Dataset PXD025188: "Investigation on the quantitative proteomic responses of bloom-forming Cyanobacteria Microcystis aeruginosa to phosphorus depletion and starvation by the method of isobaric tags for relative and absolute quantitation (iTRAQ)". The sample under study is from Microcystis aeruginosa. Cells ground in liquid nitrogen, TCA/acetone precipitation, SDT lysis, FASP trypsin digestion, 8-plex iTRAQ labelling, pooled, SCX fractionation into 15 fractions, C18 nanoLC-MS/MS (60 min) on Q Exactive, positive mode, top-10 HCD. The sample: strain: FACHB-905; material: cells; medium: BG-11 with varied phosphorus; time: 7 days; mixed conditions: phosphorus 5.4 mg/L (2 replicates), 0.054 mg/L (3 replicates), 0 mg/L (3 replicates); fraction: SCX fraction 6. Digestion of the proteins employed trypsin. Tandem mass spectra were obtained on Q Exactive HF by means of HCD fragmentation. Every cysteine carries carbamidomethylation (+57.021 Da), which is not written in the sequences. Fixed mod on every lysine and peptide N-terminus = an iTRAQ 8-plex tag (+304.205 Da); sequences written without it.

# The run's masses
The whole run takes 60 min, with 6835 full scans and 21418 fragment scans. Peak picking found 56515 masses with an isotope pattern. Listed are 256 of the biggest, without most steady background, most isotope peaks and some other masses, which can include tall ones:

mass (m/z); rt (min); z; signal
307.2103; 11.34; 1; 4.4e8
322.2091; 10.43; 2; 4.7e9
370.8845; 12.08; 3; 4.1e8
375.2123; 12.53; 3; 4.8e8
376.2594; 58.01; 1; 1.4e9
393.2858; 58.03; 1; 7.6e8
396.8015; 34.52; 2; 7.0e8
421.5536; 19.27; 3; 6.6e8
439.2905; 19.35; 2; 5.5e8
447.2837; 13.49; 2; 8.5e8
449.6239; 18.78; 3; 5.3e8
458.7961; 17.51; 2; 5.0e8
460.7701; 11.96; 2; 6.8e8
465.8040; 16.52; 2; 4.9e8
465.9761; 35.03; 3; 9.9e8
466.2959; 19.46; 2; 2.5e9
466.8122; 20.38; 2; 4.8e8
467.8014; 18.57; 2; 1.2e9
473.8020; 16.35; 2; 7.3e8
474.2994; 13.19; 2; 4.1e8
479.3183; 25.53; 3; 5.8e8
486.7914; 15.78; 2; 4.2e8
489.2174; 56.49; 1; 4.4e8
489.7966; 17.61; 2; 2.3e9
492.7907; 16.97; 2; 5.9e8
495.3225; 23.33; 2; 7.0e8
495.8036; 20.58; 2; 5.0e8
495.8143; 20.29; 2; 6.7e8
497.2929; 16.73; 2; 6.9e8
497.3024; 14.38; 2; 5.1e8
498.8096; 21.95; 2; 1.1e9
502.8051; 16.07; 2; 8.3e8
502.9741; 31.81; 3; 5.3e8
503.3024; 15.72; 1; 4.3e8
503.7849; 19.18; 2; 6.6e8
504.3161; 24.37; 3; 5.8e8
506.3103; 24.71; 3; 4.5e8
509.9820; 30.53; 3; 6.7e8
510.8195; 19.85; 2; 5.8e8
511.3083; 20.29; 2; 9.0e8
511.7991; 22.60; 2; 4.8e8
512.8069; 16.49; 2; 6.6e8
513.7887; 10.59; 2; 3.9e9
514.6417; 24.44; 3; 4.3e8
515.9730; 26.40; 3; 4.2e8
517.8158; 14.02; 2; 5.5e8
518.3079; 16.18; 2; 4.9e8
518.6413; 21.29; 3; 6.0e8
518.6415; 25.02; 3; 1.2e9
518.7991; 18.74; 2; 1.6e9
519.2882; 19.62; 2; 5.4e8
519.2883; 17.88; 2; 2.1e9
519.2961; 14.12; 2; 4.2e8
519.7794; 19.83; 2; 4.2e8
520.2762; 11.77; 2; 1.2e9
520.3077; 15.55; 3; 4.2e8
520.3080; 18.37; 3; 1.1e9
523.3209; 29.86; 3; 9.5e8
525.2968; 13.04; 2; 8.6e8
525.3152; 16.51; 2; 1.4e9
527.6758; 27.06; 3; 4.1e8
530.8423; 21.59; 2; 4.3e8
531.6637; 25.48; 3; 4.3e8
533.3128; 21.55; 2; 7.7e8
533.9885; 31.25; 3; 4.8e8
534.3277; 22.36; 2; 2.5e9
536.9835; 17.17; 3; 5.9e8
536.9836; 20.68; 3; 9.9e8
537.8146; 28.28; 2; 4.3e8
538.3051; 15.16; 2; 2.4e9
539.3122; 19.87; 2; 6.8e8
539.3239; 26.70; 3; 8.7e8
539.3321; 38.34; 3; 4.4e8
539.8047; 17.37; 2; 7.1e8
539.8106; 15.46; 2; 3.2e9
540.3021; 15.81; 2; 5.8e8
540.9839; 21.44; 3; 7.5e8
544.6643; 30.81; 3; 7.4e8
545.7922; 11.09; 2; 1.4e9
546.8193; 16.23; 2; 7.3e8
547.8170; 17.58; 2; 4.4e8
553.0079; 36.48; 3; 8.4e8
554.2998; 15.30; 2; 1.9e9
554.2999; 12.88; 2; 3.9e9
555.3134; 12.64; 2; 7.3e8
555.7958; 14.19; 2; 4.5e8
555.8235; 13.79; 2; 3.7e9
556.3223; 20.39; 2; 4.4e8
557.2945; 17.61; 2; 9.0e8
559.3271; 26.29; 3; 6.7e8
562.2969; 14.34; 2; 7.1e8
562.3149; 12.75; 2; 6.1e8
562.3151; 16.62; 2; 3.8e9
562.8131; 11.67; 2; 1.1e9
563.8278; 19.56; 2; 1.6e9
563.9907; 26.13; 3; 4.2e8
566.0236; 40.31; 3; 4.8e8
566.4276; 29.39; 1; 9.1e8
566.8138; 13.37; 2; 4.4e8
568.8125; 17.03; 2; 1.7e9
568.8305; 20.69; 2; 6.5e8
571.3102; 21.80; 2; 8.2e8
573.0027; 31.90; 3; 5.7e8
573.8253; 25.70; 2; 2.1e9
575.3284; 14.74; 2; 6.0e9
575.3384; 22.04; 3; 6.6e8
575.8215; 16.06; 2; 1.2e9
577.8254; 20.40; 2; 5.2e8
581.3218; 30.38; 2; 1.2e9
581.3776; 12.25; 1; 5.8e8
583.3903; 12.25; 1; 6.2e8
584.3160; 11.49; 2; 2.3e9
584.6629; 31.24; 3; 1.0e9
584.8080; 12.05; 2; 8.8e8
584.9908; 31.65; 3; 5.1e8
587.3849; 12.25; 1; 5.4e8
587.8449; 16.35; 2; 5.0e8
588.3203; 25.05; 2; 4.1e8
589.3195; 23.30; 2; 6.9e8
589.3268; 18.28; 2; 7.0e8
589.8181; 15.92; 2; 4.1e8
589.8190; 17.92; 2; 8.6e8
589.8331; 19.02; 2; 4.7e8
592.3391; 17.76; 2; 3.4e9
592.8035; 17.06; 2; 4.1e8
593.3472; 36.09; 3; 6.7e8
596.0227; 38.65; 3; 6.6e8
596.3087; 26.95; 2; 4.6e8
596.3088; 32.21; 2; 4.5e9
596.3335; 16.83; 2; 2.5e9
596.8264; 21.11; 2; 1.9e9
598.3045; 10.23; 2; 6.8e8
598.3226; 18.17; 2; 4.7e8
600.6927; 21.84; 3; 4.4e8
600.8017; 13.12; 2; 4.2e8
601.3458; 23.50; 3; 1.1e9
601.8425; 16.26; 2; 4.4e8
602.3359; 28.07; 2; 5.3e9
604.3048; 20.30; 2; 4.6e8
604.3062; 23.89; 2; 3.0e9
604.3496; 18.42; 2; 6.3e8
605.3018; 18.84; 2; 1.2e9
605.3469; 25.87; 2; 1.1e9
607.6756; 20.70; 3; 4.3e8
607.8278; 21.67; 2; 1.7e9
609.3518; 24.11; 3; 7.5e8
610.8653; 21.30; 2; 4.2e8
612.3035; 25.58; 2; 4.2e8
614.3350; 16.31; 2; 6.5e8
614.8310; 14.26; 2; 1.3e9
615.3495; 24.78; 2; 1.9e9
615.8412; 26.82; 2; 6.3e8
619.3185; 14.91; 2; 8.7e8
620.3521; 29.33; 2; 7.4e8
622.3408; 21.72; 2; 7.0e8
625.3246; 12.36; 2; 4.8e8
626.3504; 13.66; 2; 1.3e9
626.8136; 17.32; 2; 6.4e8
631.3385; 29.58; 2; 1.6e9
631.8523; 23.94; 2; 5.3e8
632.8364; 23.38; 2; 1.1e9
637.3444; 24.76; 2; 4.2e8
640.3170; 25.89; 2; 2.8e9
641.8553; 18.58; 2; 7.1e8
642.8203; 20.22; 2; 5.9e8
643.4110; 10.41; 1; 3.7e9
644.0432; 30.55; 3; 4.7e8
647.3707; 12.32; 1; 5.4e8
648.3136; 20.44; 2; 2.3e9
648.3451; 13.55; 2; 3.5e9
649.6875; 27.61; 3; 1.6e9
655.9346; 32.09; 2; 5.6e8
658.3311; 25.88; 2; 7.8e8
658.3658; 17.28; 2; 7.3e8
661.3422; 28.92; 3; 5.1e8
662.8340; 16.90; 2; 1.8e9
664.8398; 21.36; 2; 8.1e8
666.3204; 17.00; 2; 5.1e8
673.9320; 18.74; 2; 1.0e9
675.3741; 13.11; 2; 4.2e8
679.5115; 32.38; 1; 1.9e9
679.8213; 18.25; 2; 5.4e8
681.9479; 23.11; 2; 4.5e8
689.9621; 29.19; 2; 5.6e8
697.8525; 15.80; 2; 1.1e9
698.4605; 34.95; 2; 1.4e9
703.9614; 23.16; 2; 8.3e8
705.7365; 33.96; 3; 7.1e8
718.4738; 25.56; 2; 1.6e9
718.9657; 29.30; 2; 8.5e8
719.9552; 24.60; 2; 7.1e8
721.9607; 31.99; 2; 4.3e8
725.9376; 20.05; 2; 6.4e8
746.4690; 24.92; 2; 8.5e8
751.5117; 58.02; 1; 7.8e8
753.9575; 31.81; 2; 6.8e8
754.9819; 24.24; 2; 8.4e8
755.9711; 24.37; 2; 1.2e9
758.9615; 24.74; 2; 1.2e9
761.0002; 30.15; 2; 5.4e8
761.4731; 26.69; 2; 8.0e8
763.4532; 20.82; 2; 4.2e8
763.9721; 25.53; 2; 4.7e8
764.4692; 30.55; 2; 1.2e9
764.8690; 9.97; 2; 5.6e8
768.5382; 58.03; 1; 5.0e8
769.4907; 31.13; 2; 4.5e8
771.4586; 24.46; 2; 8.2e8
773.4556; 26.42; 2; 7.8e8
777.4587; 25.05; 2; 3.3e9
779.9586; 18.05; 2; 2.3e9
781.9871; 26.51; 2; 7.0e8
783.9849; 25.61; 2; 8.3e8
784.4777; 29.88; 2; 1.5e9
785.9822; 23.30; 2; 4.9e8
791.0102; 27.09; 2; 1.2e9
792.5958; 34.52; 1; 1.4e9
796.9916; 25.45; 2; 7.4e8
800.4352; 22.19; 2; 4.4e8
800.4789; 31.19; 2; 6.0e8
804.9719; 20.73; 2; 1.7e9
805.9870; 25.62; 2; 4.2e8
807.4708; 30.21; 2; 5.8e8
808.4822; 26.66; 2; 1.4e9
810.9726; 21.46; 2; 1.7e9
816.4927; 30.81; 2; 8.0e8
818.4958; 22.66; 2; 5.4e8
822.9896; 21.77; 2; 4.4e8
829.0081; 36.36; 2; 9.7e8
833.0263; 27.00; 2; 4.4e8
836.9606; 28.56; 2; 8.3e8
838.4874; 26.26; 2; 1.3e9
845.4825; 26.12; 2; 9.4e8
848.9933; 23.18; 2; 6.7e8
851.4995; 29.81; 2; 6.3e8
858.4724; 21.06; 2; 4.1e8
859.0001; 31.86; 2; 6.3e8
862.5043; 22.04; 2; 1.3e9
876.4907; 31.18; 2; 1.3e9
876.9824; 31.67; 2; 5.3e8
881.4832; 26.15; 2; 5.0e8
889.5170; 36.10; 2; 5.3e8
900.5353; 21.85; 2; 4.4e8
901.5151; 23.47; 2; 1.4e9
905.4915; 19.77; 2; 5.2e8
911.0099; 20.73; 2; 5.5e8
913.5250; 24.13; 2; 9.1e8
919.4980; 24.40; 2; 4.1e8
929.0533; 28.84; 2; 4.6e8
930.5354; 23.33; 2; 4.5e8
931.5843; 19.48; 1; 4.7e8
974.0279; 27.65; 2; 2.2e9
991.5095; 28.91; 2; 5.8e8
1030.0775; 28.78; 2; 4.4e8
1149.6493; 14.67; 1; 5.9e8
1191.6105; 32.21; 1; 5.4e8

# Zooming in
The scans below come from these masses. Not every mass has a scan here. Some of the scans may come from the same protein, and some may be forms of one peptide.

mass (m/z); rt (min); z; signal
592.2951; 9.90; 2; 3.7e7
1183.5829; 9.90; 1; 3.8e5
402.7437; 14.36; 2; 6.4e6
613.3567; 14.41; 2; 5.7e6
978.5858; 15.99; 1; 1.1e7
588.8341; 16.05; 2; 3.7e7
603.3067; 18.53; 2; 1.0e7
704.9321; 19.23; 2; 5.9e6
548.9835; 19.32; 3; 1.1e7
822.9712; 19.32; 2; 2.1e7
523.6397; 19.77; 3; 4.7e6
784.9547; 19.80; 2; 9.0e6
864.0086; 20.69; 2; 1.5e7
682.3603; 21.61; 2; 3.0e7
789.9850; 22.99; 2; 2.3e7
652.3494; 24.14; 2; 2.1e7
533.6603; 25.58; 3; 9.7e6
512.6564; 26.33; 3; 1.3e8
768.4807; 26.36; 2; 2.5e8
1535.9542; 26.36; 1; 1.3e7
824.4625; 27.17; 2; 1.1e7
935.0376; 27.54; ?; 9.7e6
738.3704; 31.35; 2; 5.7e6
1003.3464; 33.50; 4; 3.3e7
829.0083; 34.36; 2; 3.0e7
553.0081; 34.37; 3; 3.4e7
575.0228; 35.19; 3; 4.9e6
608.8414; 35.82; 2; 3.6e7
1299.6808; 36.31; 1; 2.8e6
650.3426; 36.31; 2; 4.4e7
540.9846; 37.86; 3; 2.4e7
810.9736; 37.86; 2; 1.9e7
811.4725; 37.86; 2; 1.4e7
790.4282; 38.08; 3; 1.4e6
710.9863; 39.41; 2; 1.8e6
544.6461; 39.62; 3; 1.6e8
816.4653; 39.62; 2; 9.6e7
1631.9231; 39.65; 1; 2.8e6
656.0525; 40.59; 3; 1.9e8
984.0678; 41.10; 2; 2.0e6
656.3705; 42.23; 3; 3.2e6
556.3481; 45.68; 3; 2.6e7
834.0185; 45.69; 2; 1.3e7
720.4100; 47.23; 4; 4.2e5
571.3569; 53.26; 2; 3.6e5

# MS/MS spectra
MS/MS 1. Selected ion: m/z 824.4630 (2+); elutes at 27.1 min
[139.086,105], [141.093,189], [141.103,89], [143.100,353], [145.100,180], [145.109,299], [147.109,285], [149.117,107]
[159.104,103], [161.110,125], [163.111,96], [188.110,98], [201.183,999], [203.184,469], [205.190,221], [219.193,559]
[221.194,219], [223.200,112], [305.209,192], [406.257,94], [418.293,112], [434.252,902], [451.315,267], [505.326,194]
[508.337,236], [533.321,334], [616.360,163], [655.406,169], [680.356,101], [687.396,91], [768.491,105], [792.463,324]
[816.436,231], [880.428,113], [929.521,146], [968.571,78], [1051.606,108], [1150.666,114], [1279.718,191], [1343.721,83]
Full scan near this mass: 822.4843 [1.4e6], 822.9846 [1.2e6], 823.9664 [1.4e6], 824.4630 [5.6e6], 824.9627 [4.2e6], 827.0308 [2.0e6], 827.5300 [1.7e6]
Best candidate: EVM[+15.9949]AELFGK (0.99)
From: Pyruvate dehydrogenase E1 component subunit alpha (pdhA, B0JTH0)
Fragment assignments: whole tag at 305.209, a1 at 406.257, b1 at 434.252, y1 at 451.315, a2 at 505.326, y2 at 508.337, b2 at 533.321, b3-CH4SO at 616.360, y3 at 655.406, b3 at 680.356, b4-CH4SO at 687.396, y4 at 768.491, precursor-CH4SO^2+ at 792.463, b5-CH4SO at 816.436, b5 at 880.428, b6-CH4SO at 929.521, y6 at 968.571, y7-CH4SO at 1051.606, y8-CH4SO at 1150.666

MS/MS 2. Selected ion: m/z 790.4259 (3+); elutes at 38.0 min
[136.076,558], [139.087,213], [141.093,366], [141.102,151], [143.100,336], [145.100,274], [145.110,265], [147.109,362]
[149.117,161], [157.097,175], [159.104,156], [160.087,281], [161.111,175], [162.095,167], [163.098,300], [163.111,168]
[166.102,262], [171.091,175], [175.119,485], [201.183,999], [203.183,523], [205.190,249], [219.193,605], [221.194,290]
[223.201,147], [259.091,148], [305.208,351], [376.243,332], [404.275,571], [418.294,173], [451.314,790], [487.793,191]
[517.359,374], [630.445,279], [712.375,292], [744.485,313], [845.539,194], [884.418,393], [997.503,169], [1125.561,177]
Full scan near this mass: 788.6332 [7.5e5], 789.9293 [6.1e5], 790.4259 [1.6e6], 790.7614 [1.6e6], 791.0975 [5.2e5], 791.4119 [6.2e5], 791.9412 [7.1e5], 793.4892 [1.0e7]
Best candidate: VLINTPSSQGAIGDIYNFR (0.99)
From: Aldehyde-alcohol dehydrogenase (MAE_49340, B0JW13)
Fragment assignments: Y immonium at 136.076, y1 at 175.119, whole tag at 305.208, b1 at 404.275, b2 at 517.359, b3 at 630.445, y5 at 712.375, b4 at 744.485, b5 at 845.539, y7 at 884.418, y8 at 997.503, y10 at 1125.561

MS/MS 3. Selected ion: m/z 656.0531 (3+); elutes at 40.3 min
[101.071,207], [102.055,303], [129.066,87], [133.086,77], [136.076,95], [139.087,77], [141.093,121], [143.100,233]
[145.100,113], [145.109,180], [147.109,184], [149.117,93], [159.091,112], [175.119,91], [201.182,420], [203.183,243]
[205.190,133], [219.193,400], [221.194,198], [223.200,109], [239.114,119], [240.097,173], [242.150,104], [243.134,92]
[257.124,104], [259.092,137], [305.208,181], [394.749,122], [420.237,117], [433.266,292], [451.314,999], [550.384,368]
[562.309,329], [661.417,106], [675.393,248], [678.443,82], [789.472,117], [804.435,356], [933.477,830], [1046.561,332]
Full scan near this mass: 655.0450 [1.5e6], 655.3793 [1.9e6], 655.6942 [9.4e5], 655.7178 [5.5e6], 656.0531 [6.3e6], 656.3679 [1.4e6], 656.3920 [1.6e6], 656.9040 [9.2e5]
Best candidate: QELEELIQQVK isolated at M+1 (0.99)
From: Aldehyde-alcohol dehydrogenase (MAE_49340, B0JW13)
Fragment assignments: Q immonium at 101.071, E immonium at 102.055, internal IQ at 242.150, internal EL at 243.134, internal QQ at 257.124, internal EE at 259.092, whole tag at 305.208, b1 at 433.266, y1 at 451.314, y2 at 550.384, b2 at 562.309, y3-NH3 at 661.417, b3 at 675.393, y3 at 678.443, y4-NH3 at 789.472, b4 at 804.435, b5 at 933.477, b6 at 1046.561

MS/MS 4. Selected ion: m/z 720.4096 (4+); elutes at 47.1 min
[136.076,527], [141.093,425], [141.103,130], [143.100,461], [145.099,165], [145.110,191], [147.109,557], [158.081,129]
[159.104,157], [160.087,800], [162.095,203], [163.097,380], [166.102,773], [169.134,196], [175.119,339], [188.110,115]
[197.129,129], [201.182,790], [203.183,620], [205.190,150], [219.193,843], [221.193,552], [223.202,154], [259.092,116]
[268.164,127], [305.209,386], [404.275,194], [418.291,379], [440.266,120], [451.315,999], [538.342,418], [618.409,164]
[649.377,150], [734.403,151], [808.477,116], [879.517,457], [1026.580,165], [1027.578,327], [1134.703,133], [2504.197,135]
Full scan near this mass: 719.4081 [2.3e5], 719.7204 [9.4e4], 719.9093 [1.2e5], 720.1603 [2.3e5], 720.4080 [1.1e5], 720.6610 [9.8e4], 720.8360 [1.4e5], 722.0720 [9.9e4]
Best candidate: LLGGYAFVAEGIPVATGAAFQSK isolated at M+3 (0.90)
From: Pyruvate dehydrogenase E1 component subunit alpha (pdhA, B0JTH0)
Fragment assignments: Y immonium at 136.076, internal GIP at 268.164, whole tag at 305.209, b1 at 418.291, y1 at 451.315, y2 at 538.342, y3-NH3 at 649.377, b5 at 808.477, b6 at 879.517, b7 at 1026.580, b7 13C at 1027.578

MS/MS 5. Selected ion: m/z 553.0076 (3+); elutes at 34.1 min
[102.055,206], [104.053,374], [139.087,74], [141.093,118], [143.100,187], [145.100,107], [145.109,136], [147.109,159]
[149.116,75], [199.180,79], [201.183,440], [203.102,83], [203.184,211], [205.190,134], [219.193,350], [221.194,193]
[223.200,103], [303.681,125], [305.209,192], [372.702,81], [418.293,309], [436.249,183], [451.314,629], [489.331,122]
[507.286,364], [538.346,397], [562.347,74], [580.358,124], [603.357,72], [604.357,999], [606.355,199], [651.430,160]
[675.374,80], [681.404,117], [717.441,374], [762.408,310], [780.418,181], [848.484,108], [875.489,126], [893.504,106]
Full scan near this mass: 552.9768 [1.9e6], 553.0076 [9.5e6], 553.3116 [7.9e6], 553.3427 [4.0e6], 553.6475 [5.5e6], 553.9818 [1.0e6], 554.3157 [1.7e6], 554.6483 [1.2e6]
Best candidate: MAVSSIILSK (0.99)
From: Aldehyde-alcohol dehydrogenase (MAE_49340, B0JW13)
Fragment assignments: M immonium at 104.053, whole tag at 305.209, b1 at 436.249, y1 at 451.314, b2 at 507.286, y2 at 538.346, b3 at 606.355, y3 at 651.430, b4-H2O at 675.374, b5-H2O at 762.408, b5 at 780.418, b6-H2O at 875.489, b6 at 893.504

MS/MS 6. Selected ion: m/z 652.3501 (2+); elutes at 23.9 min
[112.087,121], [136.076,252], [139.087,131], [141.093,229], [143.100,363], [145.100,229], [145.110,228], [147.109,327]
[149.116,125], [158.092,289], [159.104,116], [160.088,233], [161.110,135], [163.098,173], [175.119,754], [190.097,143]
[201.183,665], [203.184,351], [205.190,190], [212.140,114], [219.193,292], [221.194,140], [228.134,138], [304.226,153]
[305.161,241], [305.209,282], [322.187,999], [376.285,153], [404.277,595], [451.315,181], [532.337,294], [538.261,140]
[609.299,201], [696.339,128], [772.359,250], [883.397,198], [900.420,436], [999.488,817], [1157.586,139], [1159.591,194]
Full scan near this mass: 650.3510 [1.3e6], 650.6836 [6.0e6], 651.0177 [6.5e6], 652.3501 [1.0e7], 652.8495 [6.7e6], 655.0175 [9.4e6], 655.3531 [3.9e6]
Best candidate: VQYASEFR (0.99)
From: Glutamine--fructose-6-phosphate aminotransferase [isomerizing] (glmS, B0JIM9)
Fragment assignments: R-NH3 immonium at 112.087, Y immonium at 136.076, y1-NH3 at 158.092, y1 at 175.119, y2-NH3 at 305.161, y2 at 322.187, a1 at 376.285, b1 at 404.277, b2 at 532.337, y4 at 538.261, y5 at 609.299, y6 at 772.359, y7-NH3 at 883.397, y7 at 900.420

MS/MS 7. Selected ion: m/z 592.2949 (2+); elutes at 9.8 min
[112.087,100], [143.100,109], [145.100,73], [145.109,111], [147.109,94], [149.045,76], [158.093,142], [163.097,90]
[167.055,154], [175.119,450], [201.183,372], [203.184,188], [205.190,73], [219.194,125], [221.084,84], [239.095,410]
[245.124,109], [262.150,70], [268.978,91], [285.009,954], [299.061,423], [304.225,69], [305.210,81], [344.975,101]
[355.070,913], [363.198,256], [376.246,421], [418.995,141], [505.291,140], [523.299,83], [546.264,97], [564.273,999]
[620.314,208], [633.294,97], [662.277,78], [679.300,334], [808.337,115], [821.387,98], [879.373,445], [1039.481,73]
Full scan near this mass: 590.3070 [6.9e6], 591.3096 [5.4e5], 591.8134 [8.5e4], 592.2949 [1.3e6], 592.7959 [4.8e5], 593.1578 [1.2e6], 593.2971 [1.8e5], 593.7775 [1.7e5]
Best candidate: AEN[+0.9840]SNTSR (0.99)
From: Asparagine--tRNA ligase (asnS, B0JN99)
Fragment assignments: R-NH3 immonium at 112.087, y1-NH3 at 158.093, y1 at 175.119, y2-NH3 at 245.124, y2 at 262.150, whole tag at 305.210, y3 at 363.198, b1 at 376.246, b2 at 505.291, y5-H2O at 546.264, y5 at 564.273, b3 at 620.314, y6-NH3 at 662.277, y6 at 679.300, y7 at 808.337, b5 at 821.387

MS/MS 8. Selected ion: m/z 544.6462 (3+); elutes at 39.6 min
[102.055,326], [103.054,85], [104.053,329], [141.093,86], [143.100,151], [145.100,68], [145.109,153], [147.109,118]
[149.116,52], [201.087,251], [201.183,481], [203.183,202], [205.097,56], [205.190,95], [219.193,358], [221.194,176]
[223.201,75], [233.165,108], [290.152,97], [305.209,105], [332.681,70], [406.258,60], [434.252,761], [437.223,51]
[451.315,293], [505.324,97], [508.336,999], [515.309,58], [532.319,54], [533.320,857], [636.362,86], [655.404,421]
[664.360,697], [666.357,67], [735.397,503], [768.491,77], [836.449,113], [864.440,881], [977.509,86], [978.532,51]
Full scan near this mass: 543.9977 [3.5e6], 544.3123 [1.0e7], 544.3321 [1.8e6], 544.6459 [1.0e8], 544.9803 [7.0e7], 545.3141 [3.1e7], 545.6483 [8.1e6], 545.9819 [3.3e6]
Compared with scan 1, this peptide measures about 15.99 Da lighter. The peaks in common include that scan's b1, b2, y1, y2, y3 and y4. Moved by the same mass: that scan's b3 to 664.360, b5 to 864.440.
Best candidate: EVMAELFGK (0.99)
From: Pyruvate dehydrogenase E1 component subunit alpha (pdhA, B0JTH0)
Fragment assignments: E immonium at 102.055, M immonium at 104.053, internal AE at 201.087, internal FG at 205.097, whole tag at 305.209, a1 at 406.258, b1 at 434.252, y1 at 451.315, a2 at 505.324, y2 at 508.336, b2-H2O at 515.309, b2 at 533.320, a3 at 636.362, y3 at 655.404, b3 at 664.360, b4 at 735.397, y4 at 768.491, a5 at 836.449, b5 at 864.440

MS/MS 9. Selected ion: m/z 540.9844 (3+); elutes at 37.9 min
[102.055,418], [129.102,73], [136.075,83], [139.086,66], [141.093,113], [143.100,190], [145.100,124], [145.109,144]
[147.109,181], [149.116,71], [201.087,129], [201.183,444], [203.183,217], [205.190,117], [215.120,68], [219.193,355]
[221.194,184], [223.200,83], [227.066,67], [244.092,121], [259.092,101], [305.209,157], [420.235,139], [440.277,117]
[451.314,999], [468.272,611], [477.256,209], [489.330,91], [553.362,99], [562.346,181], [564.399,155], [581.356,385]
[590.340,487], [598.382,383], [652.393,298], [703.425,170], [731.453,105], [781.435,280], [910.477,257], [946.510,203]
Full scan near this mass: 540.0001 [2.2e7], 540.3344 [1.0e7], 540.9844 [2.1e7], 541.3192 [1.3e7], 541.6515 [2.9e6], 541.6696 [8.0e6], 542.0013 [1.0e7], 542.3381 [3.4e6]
Best candidate: YLAEELFK (0.99)
From: Asparagine--tRNA ligase (asnS, B0JN99)
Fragment assignments: E immonium at 102.055, Y immonium at 136.075, internal AE at 201.087, internal EE at 259.092, whole tag at 305.209, a1 at 440.277, y1 at 451.314, b1 at 468.272, a2 at 553.362, b2 at 581.356, y2 at 598.382, b3 at 652.393, b4 at 781.435, b5 at 910.477

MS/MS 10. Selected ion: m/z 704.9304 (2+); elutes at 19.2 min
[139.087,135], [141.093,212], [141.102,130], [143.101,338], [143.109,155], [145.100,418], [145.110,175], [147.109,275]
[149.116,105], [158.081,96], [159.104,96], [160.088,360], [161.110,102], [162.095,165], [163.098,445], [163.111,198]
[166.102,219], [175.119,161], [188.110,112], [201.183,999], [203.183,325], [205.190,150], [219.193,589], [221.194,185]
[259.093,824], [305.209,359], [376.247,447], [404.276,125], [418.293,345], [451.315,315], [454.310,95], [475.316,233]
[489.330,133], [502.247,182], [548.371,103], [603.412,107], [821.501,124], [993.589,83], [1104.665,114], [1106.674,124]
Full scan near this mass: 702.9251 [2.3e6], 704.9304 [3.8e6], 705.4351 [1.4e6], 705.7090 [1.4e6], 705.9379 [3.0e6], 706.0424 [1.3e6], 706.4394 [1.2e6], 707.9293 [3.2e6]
Best candidate: no confident match

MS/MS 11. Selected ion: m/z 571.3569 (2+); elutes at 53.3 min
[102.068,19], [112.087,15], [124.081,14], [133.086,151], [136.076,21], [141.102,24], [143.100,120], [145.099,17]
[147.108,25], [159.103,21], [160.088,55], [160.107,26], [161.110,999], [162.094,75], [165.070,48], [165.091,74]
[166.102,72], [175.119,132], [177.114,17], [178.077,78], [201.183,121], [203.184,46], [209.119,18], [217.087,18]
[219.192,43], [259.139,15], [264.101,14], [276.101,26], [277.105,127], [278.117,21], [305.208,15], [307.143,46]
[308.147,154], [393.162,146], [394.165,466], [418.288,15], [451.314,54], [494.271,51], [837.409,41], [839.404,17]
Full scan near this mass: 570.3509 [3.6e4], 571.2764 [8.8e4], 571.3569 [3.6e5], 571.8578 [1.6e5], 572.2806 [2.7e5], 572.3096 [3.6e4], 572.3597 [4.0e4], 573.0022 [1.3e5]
Best candidate: none found

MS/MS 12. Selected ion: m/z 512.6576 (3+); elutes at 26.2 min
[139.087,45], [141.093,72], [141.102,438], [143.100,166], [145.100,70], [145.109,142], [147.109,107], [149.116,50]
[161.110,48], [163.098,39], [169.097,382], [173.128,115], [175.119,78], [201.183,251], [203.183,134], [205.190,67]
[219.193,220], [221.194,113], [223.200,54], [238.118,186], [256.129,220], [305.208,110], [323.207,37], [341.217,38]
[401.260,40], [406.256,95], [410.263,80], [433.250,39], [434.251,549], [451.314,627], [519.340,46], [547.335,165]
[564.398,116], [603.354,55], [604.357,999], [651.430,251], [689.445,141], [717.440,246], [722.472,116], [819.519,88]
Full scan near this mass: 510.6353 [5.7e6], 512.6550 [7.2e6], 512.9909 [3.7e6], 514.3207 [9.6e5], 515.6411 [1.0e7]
Best candidate: EIGIPASIK (0.99)
From: Aldehyde-alcohol dehydrogenase (MAE_49340, B0JW13)
Fragment assignments: internal PA-CO at 141.102, internal PA at 169.097, internal PAS-H2O at 238.118, internal PAS at 256.129, whole tag at 305.208, y5-H2O^2+ at 401.260, a1 at 406.256, y5^2+ at 410.263, b1 at 434.251, y1 at 451.314, a2 at 519.340, b2 at 547.335, y2 at 564.398, b3 at 604.357, y3 at 651.430, a4 at 689.445, b4 at 717.440, y4 at 722.472, y5 at 819.519

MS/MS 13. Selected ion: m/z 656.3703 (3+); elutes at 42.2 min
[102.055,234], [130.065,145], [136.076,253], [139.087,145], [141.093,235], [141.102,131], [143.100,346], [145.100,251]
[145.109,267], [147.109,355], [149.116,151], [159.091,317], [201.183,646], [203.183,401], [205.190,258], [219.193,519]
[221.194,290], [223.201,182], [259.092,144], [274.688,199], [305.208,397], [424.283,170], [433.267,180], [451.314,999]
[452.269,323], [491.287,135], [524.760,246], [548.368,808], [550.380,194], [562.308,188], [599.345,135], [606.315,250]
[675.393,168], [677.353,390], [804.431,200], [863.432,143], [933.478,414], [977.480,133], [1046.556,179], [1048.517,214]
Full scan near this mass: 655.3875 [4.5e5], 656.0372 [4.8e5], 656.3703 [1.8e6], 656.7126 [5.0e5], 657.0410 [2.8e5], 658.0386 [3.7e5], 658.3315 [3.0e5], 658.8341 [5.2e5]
Best candidate: QELEELIQ[+0.9840]Q[+0.9840]VK (0.40); QELEELIQQ[+0.9840]VK isolated at M+1 (0.30); QELEELIQ[+0.9840]QVK isolated at M+1 (0.25)
From: Aldehyde-alcohol dehydrogenase (MAE_49340, B0JW13)
Fragment assignments (first sequence): E immonium at 102.055, whole tag at 305.208, b1 at 433.267, y1 at 451.314, y2 at 550.380, b2 at 562.308, b3 at 675.393, b4 at 804.431, b5 at 933.478, b6 at 1046.556

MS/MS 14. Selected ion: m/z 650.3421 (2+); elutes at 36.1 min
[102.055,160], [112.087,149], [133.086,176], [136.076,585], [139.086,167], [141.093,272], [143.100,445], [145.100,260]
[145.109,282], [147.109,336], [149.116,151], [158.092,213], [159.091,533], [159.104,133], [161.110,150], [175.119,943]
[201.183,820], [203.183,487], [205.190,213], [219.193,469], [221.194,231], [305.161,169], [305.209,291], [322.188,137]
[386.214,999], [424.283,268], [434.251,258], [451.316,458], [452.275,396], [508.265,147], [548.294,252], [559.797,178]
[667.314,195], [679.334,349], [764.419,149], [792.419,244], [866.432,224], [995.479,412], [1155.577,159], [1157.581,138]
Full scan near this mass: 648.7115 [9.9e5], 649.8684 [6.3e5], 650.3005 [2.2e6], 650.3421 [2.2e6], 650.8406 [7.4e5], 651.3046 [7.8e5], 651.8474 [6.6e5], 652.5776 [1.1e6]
Best candidate: ENMLWFR (0.99)
From: Aldehyde-alcohol dehydrogenase (MAE_49340, B0JW13)
Fragment assignments: E immonium at 102.055, R-NH3 immonium at 112.087, y1-NH3 at 158.092, W immonium at 159.091, y1 at 175.119, y2-NH3 at 305.161, y2 at 322.188, b1 at 434.251, y3 at 508.265, b2 at 548.294, b3 at 679.334, b4 at 792.419, y6 at 866.432

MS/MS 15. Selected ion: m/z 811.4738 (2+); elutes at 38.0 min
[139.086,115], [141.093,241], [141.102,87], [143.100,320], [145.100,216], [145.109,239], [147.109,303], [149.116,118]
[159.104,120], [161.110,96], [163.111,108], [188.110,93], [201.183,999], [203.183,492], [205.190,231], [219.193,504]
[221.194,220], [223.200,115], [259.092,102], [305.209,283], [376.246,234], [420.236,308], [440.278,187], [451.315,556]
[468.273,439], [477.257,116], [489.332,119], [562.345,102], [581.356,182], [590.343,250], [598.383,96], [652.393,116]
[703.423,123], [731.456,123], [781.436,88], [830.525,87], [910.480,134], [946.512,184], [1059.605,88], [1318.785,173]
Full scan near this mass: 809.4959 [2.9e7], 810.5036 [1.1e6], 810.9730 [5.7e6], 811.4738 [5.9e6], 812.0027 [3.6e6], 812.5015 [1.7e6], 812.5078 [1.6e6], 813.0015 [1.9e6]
Best candidate: YLAEELFK isolated at M+1 (0.99)
From: Asparagine--tRNA ligase (asnS, B0JN99)
Fragment assignments: whole tag at 305.209, a1 at 440.278, y1 at 451.315, b1 at 468.273, b2 at 581.356, y2 at 598.383, b3 at 652.393, b4 at 781.436, b5 at 910.480

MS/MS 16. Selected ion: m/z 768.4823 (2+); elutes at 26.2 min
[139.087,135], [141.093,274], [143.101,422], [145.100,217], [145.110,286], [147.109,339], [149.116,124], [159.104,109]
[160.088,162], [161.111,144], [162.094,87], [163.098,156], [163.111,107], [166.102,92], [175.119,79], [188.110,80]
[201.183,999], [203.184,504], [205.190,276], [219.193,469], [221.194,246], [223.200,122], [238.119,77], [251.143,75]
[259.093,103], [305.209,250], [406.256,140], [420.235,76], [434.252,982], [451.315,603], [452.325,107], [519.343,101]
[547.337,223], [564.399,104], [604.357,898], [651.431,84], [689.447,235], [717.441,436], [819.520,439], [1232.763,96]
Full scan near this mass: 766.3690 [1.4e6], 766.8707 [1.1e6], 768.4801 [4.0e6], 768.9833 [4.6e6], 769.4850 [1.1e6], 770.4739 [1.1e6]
Same neutral mass as scan 12, at another charge and at about the same time. Shared peaks include scan 12's b1, b2, b3, b4, y1, y2, y3 and y5.
Best candidate: EIGIPASIK (0.99)
From: Aldehyde-alcohol dehydrogenase (MAE_49340, B0JW13)
Fragment assignments: whole tag at 305.209, a1 at 406.256, b1 at 434.252, y1 at 451.315, a2 at 519.343, b2 at 547.337, y2 at 564.399, b3 at 604.357, y3 at 651.431, a4 at 689.447, b4 at 717.441, y5 at 819.520

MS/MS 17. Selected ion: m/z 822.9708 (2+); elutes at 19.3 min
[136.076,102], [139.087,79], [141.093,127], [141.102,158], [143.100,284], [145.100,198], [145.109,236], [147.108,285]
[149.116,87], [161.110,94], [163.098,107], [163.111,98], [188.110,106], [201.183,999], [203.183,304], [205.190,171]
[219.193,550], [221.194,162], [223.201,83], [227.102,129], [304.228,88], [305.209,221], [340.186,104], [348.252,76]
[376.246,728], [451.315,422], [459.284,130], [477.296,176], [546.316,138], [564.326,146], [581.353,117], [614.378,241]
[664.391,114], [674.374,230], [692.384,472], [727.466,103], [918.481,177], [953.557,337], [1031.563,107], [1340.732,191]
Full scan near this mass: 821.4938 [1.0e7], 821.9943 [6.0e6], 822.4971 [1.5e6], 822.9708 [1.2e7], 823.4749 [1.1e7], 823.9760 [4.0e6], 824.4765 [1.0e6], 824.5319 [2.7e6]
Best candidate: ATSQPEIYK (0.99)
From: Pyruvate dehydrogenase E1 component subunit alpha (pdhA, B0JTH0)
Fragment assignments: Y immonium at 136.076, internal PE at 227.102, whole tag at 305.209, internal PEI at 340.186, a1 at 348.252, b1 at 376.246, y1 at 451.315, b2-H2O at 459.284, b2 at 477.296, b3-H2O at 546.316, b3 at 564.326, y2 at 614.378, a4 at 664.391, b4-H2O at 674.374, b4 at 692.384, y3 at 727.466, b6 at 918.481, y5 at 953.557, b7 at 1031.563

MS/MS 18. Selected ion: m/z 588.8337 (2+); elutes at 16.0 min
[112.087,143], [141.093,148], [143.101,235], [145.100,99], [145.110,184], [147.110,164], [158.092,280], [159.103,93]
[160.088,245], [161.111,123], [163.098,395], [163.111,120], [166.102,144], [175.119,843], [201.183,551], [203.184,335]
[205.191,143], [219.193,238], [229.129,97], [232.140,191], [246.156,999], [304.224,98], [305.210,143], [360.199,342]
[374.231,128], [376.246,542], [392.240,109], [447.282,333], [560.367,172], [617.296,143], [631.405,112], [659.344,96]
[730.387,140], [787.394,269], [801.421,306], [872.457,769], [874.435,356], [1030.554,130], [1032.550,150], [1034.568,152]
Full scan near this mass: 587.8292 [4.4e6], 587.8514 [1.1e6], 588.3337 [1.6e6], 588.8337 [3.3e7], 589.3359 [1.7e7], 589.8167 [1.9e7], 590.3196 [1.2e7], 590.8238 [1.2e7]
Best candidate: AALAAN[+0.9840]NAR (0.75); AALAANN[+0.9840]AR (0.25)
From: Aldehyde-alcohol dehydrogenase (MAE_49340, B0JW13)
Fragment assignments (first sequence): R-NH3 immonium at 112.087, y1-NH3 at 158.092, y1 at 175.119, y2-NH3 at 229.129, y2 at 246.156, whole tag at 305.210, y3 at 360.199, b1 at 376.246, b2 at 447.282, b3 at 560.367, y6 at 617.296, b4 at 631.405, y7 at 730.387, y8 at 801.421

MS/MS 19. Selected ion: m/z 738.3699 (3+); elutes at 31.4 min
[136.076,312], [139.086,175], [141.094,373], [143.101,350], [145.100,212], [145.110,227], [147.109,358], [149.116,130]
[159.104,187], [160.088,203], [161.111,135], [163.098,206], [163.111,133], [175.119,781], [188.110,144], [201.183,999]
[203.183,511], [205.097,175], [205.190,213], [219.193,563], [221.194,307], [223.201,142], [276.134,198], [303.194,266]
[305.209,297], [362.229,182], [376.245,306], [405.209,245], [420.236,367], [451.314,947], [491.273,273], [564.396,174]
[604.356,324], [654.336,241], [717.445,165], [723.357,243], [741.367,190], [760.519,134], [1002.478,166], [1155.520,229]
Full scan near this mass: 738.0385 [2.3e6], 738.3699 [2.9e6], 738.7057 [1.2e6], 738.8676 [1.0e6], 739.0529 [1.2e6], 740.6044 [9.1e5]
Best candidate: DAYSFNLDEECLK isolated at M+1 (0.99)
From: Proline--tRNA ligase (proS, B0JTD7)
Fragment assignments: Y immonium at 136.076, whole tag at 305.209, b1 at 420.236, y1 at 451.314, b2 at 491.273, y2 at 564.396, b3 at 654.336, b4-H2O at 723.357, b4 at 741.367, b6 at 1002.478

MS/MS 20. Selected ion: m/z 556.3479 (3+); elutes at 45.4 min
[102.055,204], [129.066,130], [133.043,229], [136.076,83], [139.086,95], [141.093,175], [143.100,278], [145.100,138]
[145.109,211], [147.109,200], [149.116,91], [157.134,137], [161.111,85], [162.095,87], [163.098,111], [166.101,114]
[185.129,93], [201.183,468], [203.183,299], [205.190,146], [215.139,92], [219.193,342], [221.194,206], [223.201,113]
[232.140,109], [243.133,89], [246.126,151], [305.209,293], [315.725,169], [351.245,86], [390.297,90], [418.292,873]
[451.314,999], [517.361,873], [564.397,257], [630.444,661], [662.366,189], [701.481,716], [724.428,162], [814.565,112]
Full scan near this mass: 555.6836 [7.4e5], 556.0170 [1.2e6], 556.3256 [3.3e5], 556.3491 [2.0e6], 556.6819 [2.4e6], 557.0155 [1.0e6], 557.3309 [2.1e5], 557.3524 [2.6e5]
Best candidate: LVLAIECLK (0.99)
From: Aldehyde-alcohol dehydrogenase (MAE_49340, B0JW13)
Fragment assignments: E immonium at 102.055, C(cam) immonium at 133.043, internal LA-CO at 157.134, internal LA at 185.129, internal IE-CO at 215.139, internal IE at 243.133, whole tag at 305.209, a1 at 390.297, b1 at 418.292, y1 at 451.314, b2 at 517.361, y2 at 564.397, b3 at 630.444, b4 at 701.481, y3 at 724.428, b5 at 814.565

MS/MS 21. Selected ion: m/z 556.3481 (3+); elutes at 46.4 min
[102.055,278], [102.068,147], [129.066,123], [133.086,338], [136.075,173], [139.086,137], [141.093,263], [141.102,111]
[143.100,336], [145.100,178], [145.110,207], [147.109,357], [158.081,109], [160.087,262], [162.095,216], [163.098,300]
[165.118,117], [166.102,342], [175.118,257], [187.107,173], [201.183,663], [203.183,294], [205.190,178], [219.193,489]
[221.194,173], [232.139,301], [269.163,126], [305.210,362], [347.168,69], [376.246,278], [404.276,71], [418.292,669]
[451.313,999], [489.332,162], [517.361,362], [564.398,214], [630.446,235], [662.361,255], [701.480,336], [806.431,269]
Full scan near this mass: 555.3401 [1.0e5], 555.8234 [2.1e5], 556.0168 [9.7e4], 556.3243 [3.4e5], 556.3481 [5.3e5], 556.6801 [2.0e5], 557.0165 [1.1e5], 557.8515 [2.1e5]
The same precursor as scan 20. Shared peaks include scan 20's b1, b2, b3, b4, y1 and y2.
Best candidate: LVLAIECLK (0.99)
From: Aldehyde-alcohol dehydrogenase (MAE_49340, B0JW13)
Fragment assignments: E immonium at 102.055, whole tag at 305.210, b1 at 418.292, y1 at 451.313, b2 at 517.361, y2 at 564.398, b3 at 630.446, b4 at 701.480

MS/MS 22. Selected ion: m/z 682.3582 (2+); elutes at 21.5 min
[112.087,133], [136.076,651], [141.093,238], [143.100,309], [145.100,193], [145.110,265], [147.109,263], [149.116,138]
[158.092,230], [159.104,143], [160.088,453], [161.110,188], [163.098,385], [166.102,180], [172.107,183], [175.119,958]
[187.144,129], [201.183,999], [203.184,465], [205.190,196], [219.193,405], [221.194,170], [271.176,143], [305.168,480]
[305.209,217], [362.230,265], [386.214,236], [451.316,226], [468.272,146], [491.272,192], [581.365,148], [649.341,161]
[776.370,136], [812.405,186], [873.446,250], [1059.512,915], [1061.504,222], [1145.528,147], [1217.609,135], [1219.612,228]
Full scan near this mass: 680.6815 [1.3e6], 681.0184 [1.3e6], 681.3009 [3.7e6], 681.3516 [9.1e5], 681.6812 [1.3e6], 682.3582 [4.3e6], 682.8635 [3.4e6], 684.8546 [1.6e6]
Best candidate: GEASYYTLR (0.99)
From: DUF427 domain-containing protein (MAE_06820, B0JPJ3)
Fragment assignments: R-NH3 immonium at 112.087, Y immonium at 136.076, y1-NH3 at 158.092, y1 at 175.119, y2-NH3 at 271.176, whole tag at 305.209, b1 at 362.230, b2 at 491.272, b4 at 649.341, b5 at 812.405, y7 at 873.446

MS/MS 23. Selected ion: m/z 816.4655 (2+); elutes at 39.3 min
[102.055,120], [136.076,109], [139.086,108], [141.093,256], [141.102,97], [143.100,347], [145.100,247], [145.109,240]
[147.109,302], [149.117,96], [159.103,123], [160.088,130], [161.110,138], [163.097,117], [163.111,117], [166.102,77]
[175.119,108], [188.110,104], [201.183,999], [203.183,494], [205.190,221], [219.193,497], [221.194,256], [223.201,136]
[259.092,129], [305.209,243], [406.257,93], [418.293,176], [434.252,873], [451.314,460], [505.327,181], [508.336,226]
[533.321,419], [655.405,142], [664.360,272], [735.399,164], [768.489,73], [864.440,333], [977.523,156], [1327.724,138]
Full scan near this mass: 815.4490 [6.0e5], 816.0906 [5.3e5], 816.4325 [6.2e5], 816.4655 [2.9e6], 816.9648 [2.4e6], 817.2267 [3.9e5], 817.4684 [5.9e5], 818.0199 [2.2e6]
Same neutral mass as scan 8, at another charge and at about the same time. Shared peaks include that scan's b2, b3, b4, b5, y1, y2, y3 and y4.
Best candidate: EVMAELFGK (0.99)
From: Pyruvate dehydrogenase E1 component subunit alpha (pdhA, B0JTH0)
Fragment assignments: E immonium at 102.055, whole tag at 305.209, a1 at 406.257, b1 at 434.252, y1 at 451.314, a2 at 505.327, y2 at 508.336, b2 at 533.321, y3 at 655.405, b3 at 664.360, b4 at 735.399, y4 at 768.489, b5 at 864.440, b6 at 977.523

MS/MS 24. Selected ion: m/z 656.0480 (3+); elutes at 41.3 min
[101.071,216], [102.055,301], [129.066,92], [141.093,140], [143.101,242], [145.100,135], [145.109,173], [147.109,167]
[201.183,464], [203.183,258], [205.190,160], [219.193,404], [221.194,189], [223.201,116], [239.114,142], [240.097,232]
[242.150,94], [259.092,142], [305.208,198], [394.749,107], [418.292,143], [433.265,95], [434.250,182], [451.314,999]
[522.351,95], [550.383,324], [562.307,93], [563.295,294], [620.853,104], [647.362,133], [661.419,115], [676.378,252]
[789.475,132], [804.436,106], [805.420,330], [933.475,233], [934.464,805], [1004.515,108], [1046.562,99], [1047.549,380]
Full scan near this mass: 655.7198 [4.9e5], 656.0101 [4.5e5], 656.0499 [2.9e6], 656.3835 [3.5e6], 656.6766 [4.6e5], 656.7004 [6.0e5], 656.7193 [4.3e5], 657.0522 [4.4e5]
Best candidate: Q[+0.9840]ELEELIQQVK (0.98)
From: Aldehyde-alcohol dehydrogenase (MAE_49340, B0JW13)
Fragment assignments: Q immonium at 101.071, E immonium at 102.055, internal IQ at 242.150, internal EE at 259.092, whole tag at 305.208, b1 at 434.250, y1 at 451.314, y2 at 550.383, b2 at 563.295, y3-NH3 at 661.419, b3 at 676.378, y4-NH3 at 789.475, b4 at 805.420, b5 at 934.464, b6 at 1047.549

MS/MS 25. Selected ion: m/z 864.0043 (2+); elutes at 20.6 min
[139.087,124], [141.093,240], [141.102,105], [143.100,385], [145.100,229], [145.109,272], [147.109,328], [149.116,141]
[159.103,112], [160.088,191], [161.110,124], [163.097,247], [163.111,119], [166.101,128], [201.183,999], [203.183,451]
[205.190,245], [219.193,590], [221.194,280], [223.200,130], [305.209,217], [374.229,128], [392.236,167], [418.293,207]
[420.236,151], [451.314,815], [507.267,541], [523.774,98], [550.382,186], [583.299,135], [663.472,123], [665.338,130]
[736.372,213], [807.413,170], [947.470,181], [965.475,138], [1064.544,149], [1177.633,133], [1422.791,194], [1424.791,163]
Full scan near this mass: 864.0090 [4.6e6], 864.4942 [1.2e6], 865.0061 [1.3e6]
Best candidate: SDGTAAGTVLVK (0.99)
From: Hyalin repeat protein (MAE_61060, B0JK74)
Fragment assignments: whole tag at 305.209, y1 at 451.314, b2 at 507.267, y2 at 550.382, b4 at 665.338, b5 at 736.372, b6 at 807.413, b8-H2O at 947.470, b8 at 965.475, b9 at 1064.544, b10 at 1177.633

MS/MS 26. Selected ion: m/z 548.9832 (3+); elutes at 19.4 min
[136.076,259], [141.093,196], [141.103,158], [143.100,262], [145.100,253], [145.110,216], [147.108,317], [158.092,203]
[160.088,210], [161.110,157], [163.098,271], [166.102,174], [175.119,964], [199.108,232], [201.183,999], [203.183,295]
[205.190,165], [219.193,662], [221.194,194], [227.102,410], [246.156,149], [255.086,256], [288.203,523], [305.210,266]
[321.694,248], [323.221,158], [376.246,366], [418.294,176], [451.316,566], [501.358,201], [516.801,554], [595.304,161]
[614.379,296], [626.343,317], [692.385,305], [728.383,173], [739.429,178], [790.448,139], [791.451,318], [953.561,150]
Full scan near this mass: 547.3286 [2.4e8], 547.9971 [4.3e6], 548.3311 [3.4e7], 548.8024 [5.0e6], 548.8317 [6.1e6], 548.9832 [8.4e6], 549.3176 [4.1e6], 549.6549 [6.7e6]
The same neutral mass as scan 17, in a different charge state and at about the same time. The peaks in common include that scan's b1, b4, y1, y2 and y5.
Best candidate: ATSQPEIYK (0.95)
From: Pyruvate dehydrogenase E1 component subunit alpha (pdhA, B0JTH0)
Fragment assignments: Y immonium at 136.076, whole tag at 305.210, b1 at 376.246, y1 at 451.316, y2 at 614.379, y8-H2O^2+ at 626.343, b4 at 692.385, y5 at 953.561

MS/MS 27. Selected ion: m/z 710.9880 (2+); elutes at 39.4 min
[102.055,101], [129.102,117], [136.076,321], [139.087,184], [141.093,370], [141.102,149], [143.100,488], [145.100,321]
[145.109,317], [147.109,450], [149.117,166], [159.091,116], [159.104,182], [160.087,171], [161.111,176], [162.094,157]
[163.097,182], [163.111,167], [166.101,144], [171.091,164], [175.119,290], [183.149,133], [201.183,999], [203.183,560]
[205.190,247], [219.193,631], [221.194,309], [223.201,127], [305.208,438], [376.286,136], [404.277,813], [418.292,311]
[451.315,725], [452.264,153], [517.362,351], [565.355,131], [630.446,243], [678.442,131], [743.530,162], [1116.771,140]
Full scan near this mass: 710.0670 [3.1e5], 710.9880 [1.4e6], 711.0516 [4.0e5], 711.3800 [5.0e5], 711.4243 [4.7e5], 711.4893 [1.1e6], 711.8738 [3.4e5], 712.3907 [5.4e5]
Best candidate: VILLLNK (0.80); other (0.20)
From: DUF697 domain-containing protein (MAE_47990, B0JVM8), if the peptide is right
Fragment assignments: whole tag at 305.208, a1 at 376.286, b1 at 404.277, y1 at 451.315, b2 at 517.362, y2 at 565.355, b3 at 630.446, y3 at 678.442, b4 at 743.530

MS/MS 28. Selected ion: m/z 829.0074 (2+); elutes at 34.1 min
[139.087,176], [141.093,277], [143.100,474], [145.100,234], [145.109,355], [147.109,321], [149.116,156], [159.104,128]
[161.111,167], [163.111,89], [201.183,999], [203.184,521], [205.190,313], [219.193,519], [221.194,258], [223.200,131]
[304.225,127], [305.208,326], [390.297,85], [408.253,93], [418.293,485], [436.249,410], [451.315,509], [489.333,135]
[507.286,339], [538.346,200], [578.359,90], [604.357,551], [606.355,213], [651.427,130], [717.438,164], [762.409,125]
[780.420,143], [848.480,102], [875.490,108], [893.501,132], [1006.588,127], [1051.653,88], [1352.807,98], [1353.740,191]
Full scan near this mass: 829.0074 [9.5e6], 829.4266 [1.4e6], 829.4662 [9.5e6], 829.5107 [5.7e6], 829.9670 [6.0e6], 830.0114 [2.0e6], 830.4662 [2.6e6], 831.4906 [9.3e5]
The same neutral mass as scan 5, in a different charge state and at about the same time. Recurring here: that scan's b1, b2, b3, b5, b6, y1, y2 and y3.
Best candidate: MAVSSIILSK (0.99)
From: Aldehyde-alcohol dehydrogenase (MAE_49340, B0JW13)
Fragment assignments: whole tag at 305.208, a1 at 408.253, b1 at 436.249, y1 at 451.315, b2 at 507.286, y2 at 538.346, a3 at 578.359, b3 at 606.355, y3 at 651.427, b5-H2O at 762.409, b5 at 780.420, b6-H2O at 875.490, b6 at 893.501, b7 at 1006.588, y7 at 1051.653

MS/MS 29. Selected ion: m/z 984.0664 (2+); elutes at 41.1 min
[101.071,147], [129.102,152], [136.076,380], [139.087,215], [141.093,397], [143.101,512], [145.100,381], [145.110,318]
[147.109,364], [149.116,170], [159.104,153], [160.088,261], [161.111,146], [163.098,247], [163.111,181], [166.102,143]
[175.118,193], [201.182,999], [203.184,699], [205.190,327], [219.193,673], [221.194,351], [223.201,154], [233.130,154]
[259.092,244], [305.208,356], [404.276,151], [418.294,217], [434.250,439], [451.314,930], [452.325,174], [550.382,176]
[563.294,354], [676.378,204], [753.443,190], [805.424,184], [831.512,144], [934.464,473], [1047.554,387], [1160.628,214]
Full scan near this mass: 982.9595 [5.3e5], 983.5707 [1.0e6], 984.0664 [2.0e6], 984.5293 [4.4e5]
Best candidate: Q[+0.9840]ELEELIQQVK isolated at M+1 (0.85); other (0.15)
From: Aldehyde-alcohol dehydrogenase (MAE_49340, B0JW13)
Fragment assignments: Q immonium at 101.071, whole tag at 305.208, b1 at 434.250, y1 at 451.314, y2 at 550.382, b2 at 563.294, b3 at 676.378, b4 at 805.424, b5 at 934.464, b6 at 1047.554, b7 at 1160.628

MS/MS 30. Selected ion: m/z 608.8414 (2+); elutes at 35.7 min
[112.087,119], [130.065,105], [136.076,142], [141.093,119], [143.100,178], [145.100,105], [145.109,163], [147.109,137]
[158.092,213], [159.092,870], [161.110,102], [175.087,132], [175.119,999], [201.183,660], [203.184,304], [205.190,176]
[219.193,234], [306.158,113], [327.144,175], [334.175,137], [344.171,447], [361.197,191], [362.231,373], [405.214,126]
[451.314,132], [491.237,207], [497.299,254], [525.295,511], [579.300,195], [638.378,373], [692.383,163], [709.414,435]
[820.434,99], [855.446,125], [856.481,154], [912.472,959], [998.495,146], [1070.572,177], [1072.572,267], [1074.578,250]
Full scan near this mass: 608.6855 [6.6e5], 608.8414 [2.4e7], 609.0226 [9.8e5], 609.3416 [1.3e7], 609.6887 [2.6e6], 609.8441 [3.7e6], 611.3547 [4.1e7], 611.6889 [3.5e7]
Best candidate: GYIAFWR (0.99)
From: DUF427 domain-containing protein (MAE_06820, B0JPJ3)
Fragment assignments: R-NH3 immonium at 112.087, Y immonium at 136.076, y1-NH3 at 158.092, W immonium at 159.092, y1 at 175.119, y2-NH3 at 344.171, y2 at 361.197, b1 at 362.231, y3-NH3 at 491.237, a2 at 497.299, b2 at 525.295, y4 at 579.300, b3 at 638.378, y5 at 692.383, b4 at 709.414, y6 at 855.446, b5 at 856.481

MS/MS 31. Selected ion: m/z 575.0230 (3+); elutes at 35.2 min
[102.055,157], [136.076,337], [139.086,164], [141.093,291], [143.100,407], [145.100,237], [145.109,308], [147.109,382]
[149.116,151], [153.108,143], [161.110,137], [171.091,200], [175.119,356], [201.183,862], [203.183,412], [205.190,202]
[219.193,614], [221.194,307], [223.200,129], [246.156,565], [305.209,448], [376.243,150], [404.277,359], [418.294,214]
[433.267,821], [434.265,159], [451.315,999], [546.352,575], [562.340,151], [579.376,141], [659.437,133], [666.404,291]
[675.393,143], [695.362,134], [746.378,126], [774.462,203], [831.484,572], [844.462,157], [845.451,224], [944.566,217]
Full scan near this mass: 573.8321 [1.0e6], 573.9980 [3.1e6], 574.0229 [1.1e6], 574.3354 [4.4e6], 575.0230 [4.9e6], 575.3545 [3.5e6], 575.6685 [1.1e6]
Best candidate: QIIDGLLSQK (0.99)
From: Nuclease SbcCD subunit C (sbcC, B0JQH4)
Fragment assignments: whole tag at 305.209, b1 at 433.267, y1 at 451.315, b2 at 546.352, y2 at 579.376, b3 at 659.437, y3 at 666.404, b4 at 774.462, b5 at 831.484, b6 at 944.566

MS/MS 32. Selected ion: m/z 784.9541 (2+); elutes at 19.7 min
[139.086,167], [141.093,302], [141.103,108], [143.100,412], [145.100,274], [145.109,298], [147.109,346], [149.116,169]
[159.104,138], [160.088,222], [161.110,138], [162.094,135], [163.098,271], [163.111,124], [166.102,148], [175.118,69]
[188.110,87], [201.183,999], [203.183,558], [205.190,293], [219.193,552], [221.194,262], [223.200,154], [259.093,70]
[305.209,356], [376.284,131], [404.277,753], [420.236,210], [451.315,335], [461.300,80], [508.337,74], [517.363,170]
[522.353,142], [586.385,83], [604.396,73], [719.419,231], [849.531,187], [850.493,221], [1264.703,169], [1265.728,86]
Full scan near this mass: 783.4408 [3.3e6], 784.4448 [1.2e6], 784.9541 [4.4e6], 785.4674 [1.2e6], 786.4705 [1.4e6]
Best candidate: VLSN[+0.9840]AQEAK (0.99)
From: Glutamine--fructose-6-phosphate aminotransferase [isomerizing] (glmS, B0JIM9)
Fragment assignments: whole tag at 305.209, a1 at 376.284, b1 at 404.277, y1 at 451.315, b2 at 517.363, y2 at 522.353, b3-H2O at 586.385, b3 at 604.396, b4 at 719.419, y5 at 850.493

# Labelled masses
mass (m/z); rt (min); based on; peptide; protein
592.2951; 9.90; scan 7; AEN[+0.9840]SNTSR; asnS
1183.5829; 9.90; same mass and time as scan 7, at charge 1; AEN[+0.9840]SNTSR; asnS
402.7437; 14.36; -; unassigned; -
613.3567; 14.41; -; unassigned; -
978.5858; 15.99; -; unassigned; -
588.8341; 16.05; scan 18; AALAAN[+0.9840]NAR (site uncertain); Aldehyde-alcohol dehydrogenase (B0JW13)
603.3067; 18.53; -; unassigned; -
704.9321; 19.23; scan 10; unassigned; -
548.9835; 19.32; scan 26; ATSQPEIYK; pdhA
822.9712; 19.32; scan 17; ATSQPEIYK; pdhA
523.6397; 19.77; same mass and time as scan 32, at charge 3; VLSN[+0.9840]AQEAK; glmS
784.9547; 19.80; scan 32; VLSN[+0.9840]AQEAK; glmS
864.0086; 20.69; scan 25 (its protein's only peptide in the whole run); SDGTAAGTVLVK; Hyalin repeat protein (B0JK74) (rests on one peptide)
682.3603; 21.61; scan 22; GEASYYTLR; DUF427 domain-containing protein (B0JPJ3)
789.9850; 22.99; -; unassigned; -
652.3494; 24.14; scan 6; VQYASEFR; glmS
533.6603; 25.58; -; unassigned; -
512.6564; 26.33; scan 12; EIGIPASIK; Aldehyde-alcohol dehydrogenase (B0JW13)
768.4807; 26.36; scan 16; EIGIPASIK; Aldehyde-alcohol dehydrogenase (B0JW13)
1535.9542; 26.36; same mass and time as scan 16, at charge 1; EIGIPASIK; Aldehyde-alcohol dehydrogenase (B0JW13)
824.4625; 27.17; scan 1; EVM[+15.9949]AELFGK; pdhA
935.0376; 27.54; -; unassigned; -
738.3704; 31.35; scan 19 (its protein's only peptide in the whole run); DAYSFNLDEECLK isolated at M+1; proS (rests on one peptide)
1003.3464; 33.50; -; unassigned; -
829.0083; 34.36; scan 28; MAVSSIILSK; Aldehyde-alcohol dehydrogenase (B0JW13)
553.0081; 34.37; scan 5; MAVSSIILSK; Aldehyde-alcohol dehydrogenase (B0JW13)
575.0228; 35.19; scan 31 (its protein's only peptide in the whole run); QIIDGLLSQK; sbcC (rests on one peptide)
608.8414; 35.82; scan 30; GYIAFWR; DUF427 domain-containing protein (B0JPJ3)
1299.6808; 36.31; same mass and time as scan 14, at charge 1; ENMLWFR; Aldehyde-alcohol dehydrogenase (B0JW13)
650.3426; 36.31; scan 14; ENMLWFR; Aldehyde-alcohol dehydrogenase (B0JW13)
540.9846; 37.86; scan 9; YLAEELFK; asnS
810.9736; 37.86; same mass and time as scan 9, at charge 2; YLAEELFK; asnS
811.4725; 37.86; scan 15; YLAEELFK isolated at M+1; asnS
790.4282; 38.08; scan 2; VLINTPSSQGAIGDIYNFR; Aldehyde-alcohol dehydrogenase (B0JW13)
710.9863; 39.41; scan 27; VILLLNK (uncertain); DUF697 domain-containing protein (B0JVM8), if the peptide is right
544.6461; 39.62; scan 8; EVMAELFGK; pdhA
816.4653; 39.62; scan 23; EVMAELFGK; pdhA
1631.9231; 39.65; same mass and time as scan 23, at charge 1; EVMAELFGK; pdhA
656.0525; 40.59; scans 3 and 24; QELEELIQQVK isolated at M+1; Aldehyde-alcohol dehydrogenase (B0JW13)
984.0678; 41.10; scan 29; Q[+0.9840]ELEELIQQVK isolated at M+1; Aldehyde-alcohol dehydrogenase (B0JW13)
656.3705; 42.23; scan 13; QELEELIQ[+0.9840]Q[+0.9840]VK (uncertain); Aldehyde-alcohol dehydrogenase (B0JW13)
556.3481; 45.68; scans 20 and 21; LVLAIECLK; Aldehyde-alcohol dehydrogenase (B0JW13)
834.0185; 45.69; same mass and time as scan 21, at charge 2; LVLAIECLK; Aldehyde-alcohol dehydrogenase (B0JW13)
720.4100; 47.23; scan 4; LLGGYAFVAEGIPVATGAAFQSK isolated at M+3; pdhA
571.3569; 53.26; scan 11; unassigned; -

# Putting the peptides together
- Scans 1, 4, 8, 17, 23 and 26: 3 peptides of Pyruvate dehydrogenase E1 component subunit alpha (pdhA, B0JTH0). These scans cover residues 95-103, 124-146 and 207-215 of its 344 residues.
- Scans 2, 3, 5, 12, 13, 14, 16, 18, 20, 21, 24, 28 and 29: 7 peptides of Aldehyde-alcohol dehydrogenase (MAE_49340, B0JW13). These scans cover residues 7-17, 38-46, 229-238, 393-411, 448-454, 793-801 and 803-811 of its 888 residues.
- Scans 6 and 32: 2 peptides of Glutamine--fructose-6-phosphate aminotransferase [isomerizing] (glmS, B0JIM9). These scans cover residues 340-347 and 554-562 of its 633 residues.
- Scans 7, 9 and 15: 2 peptides of Asparagine--tRNA ligase (asnS, B0JN99). These scans cover residues 223-230 and 332-339 of its 454 residues.
- Scans 22 and 30: 2 peptides of DUF427 domain-containing protein (MAE_06820, B0JPJ3). These scans cover residues 49-57 and 82-88 of its 94 residues.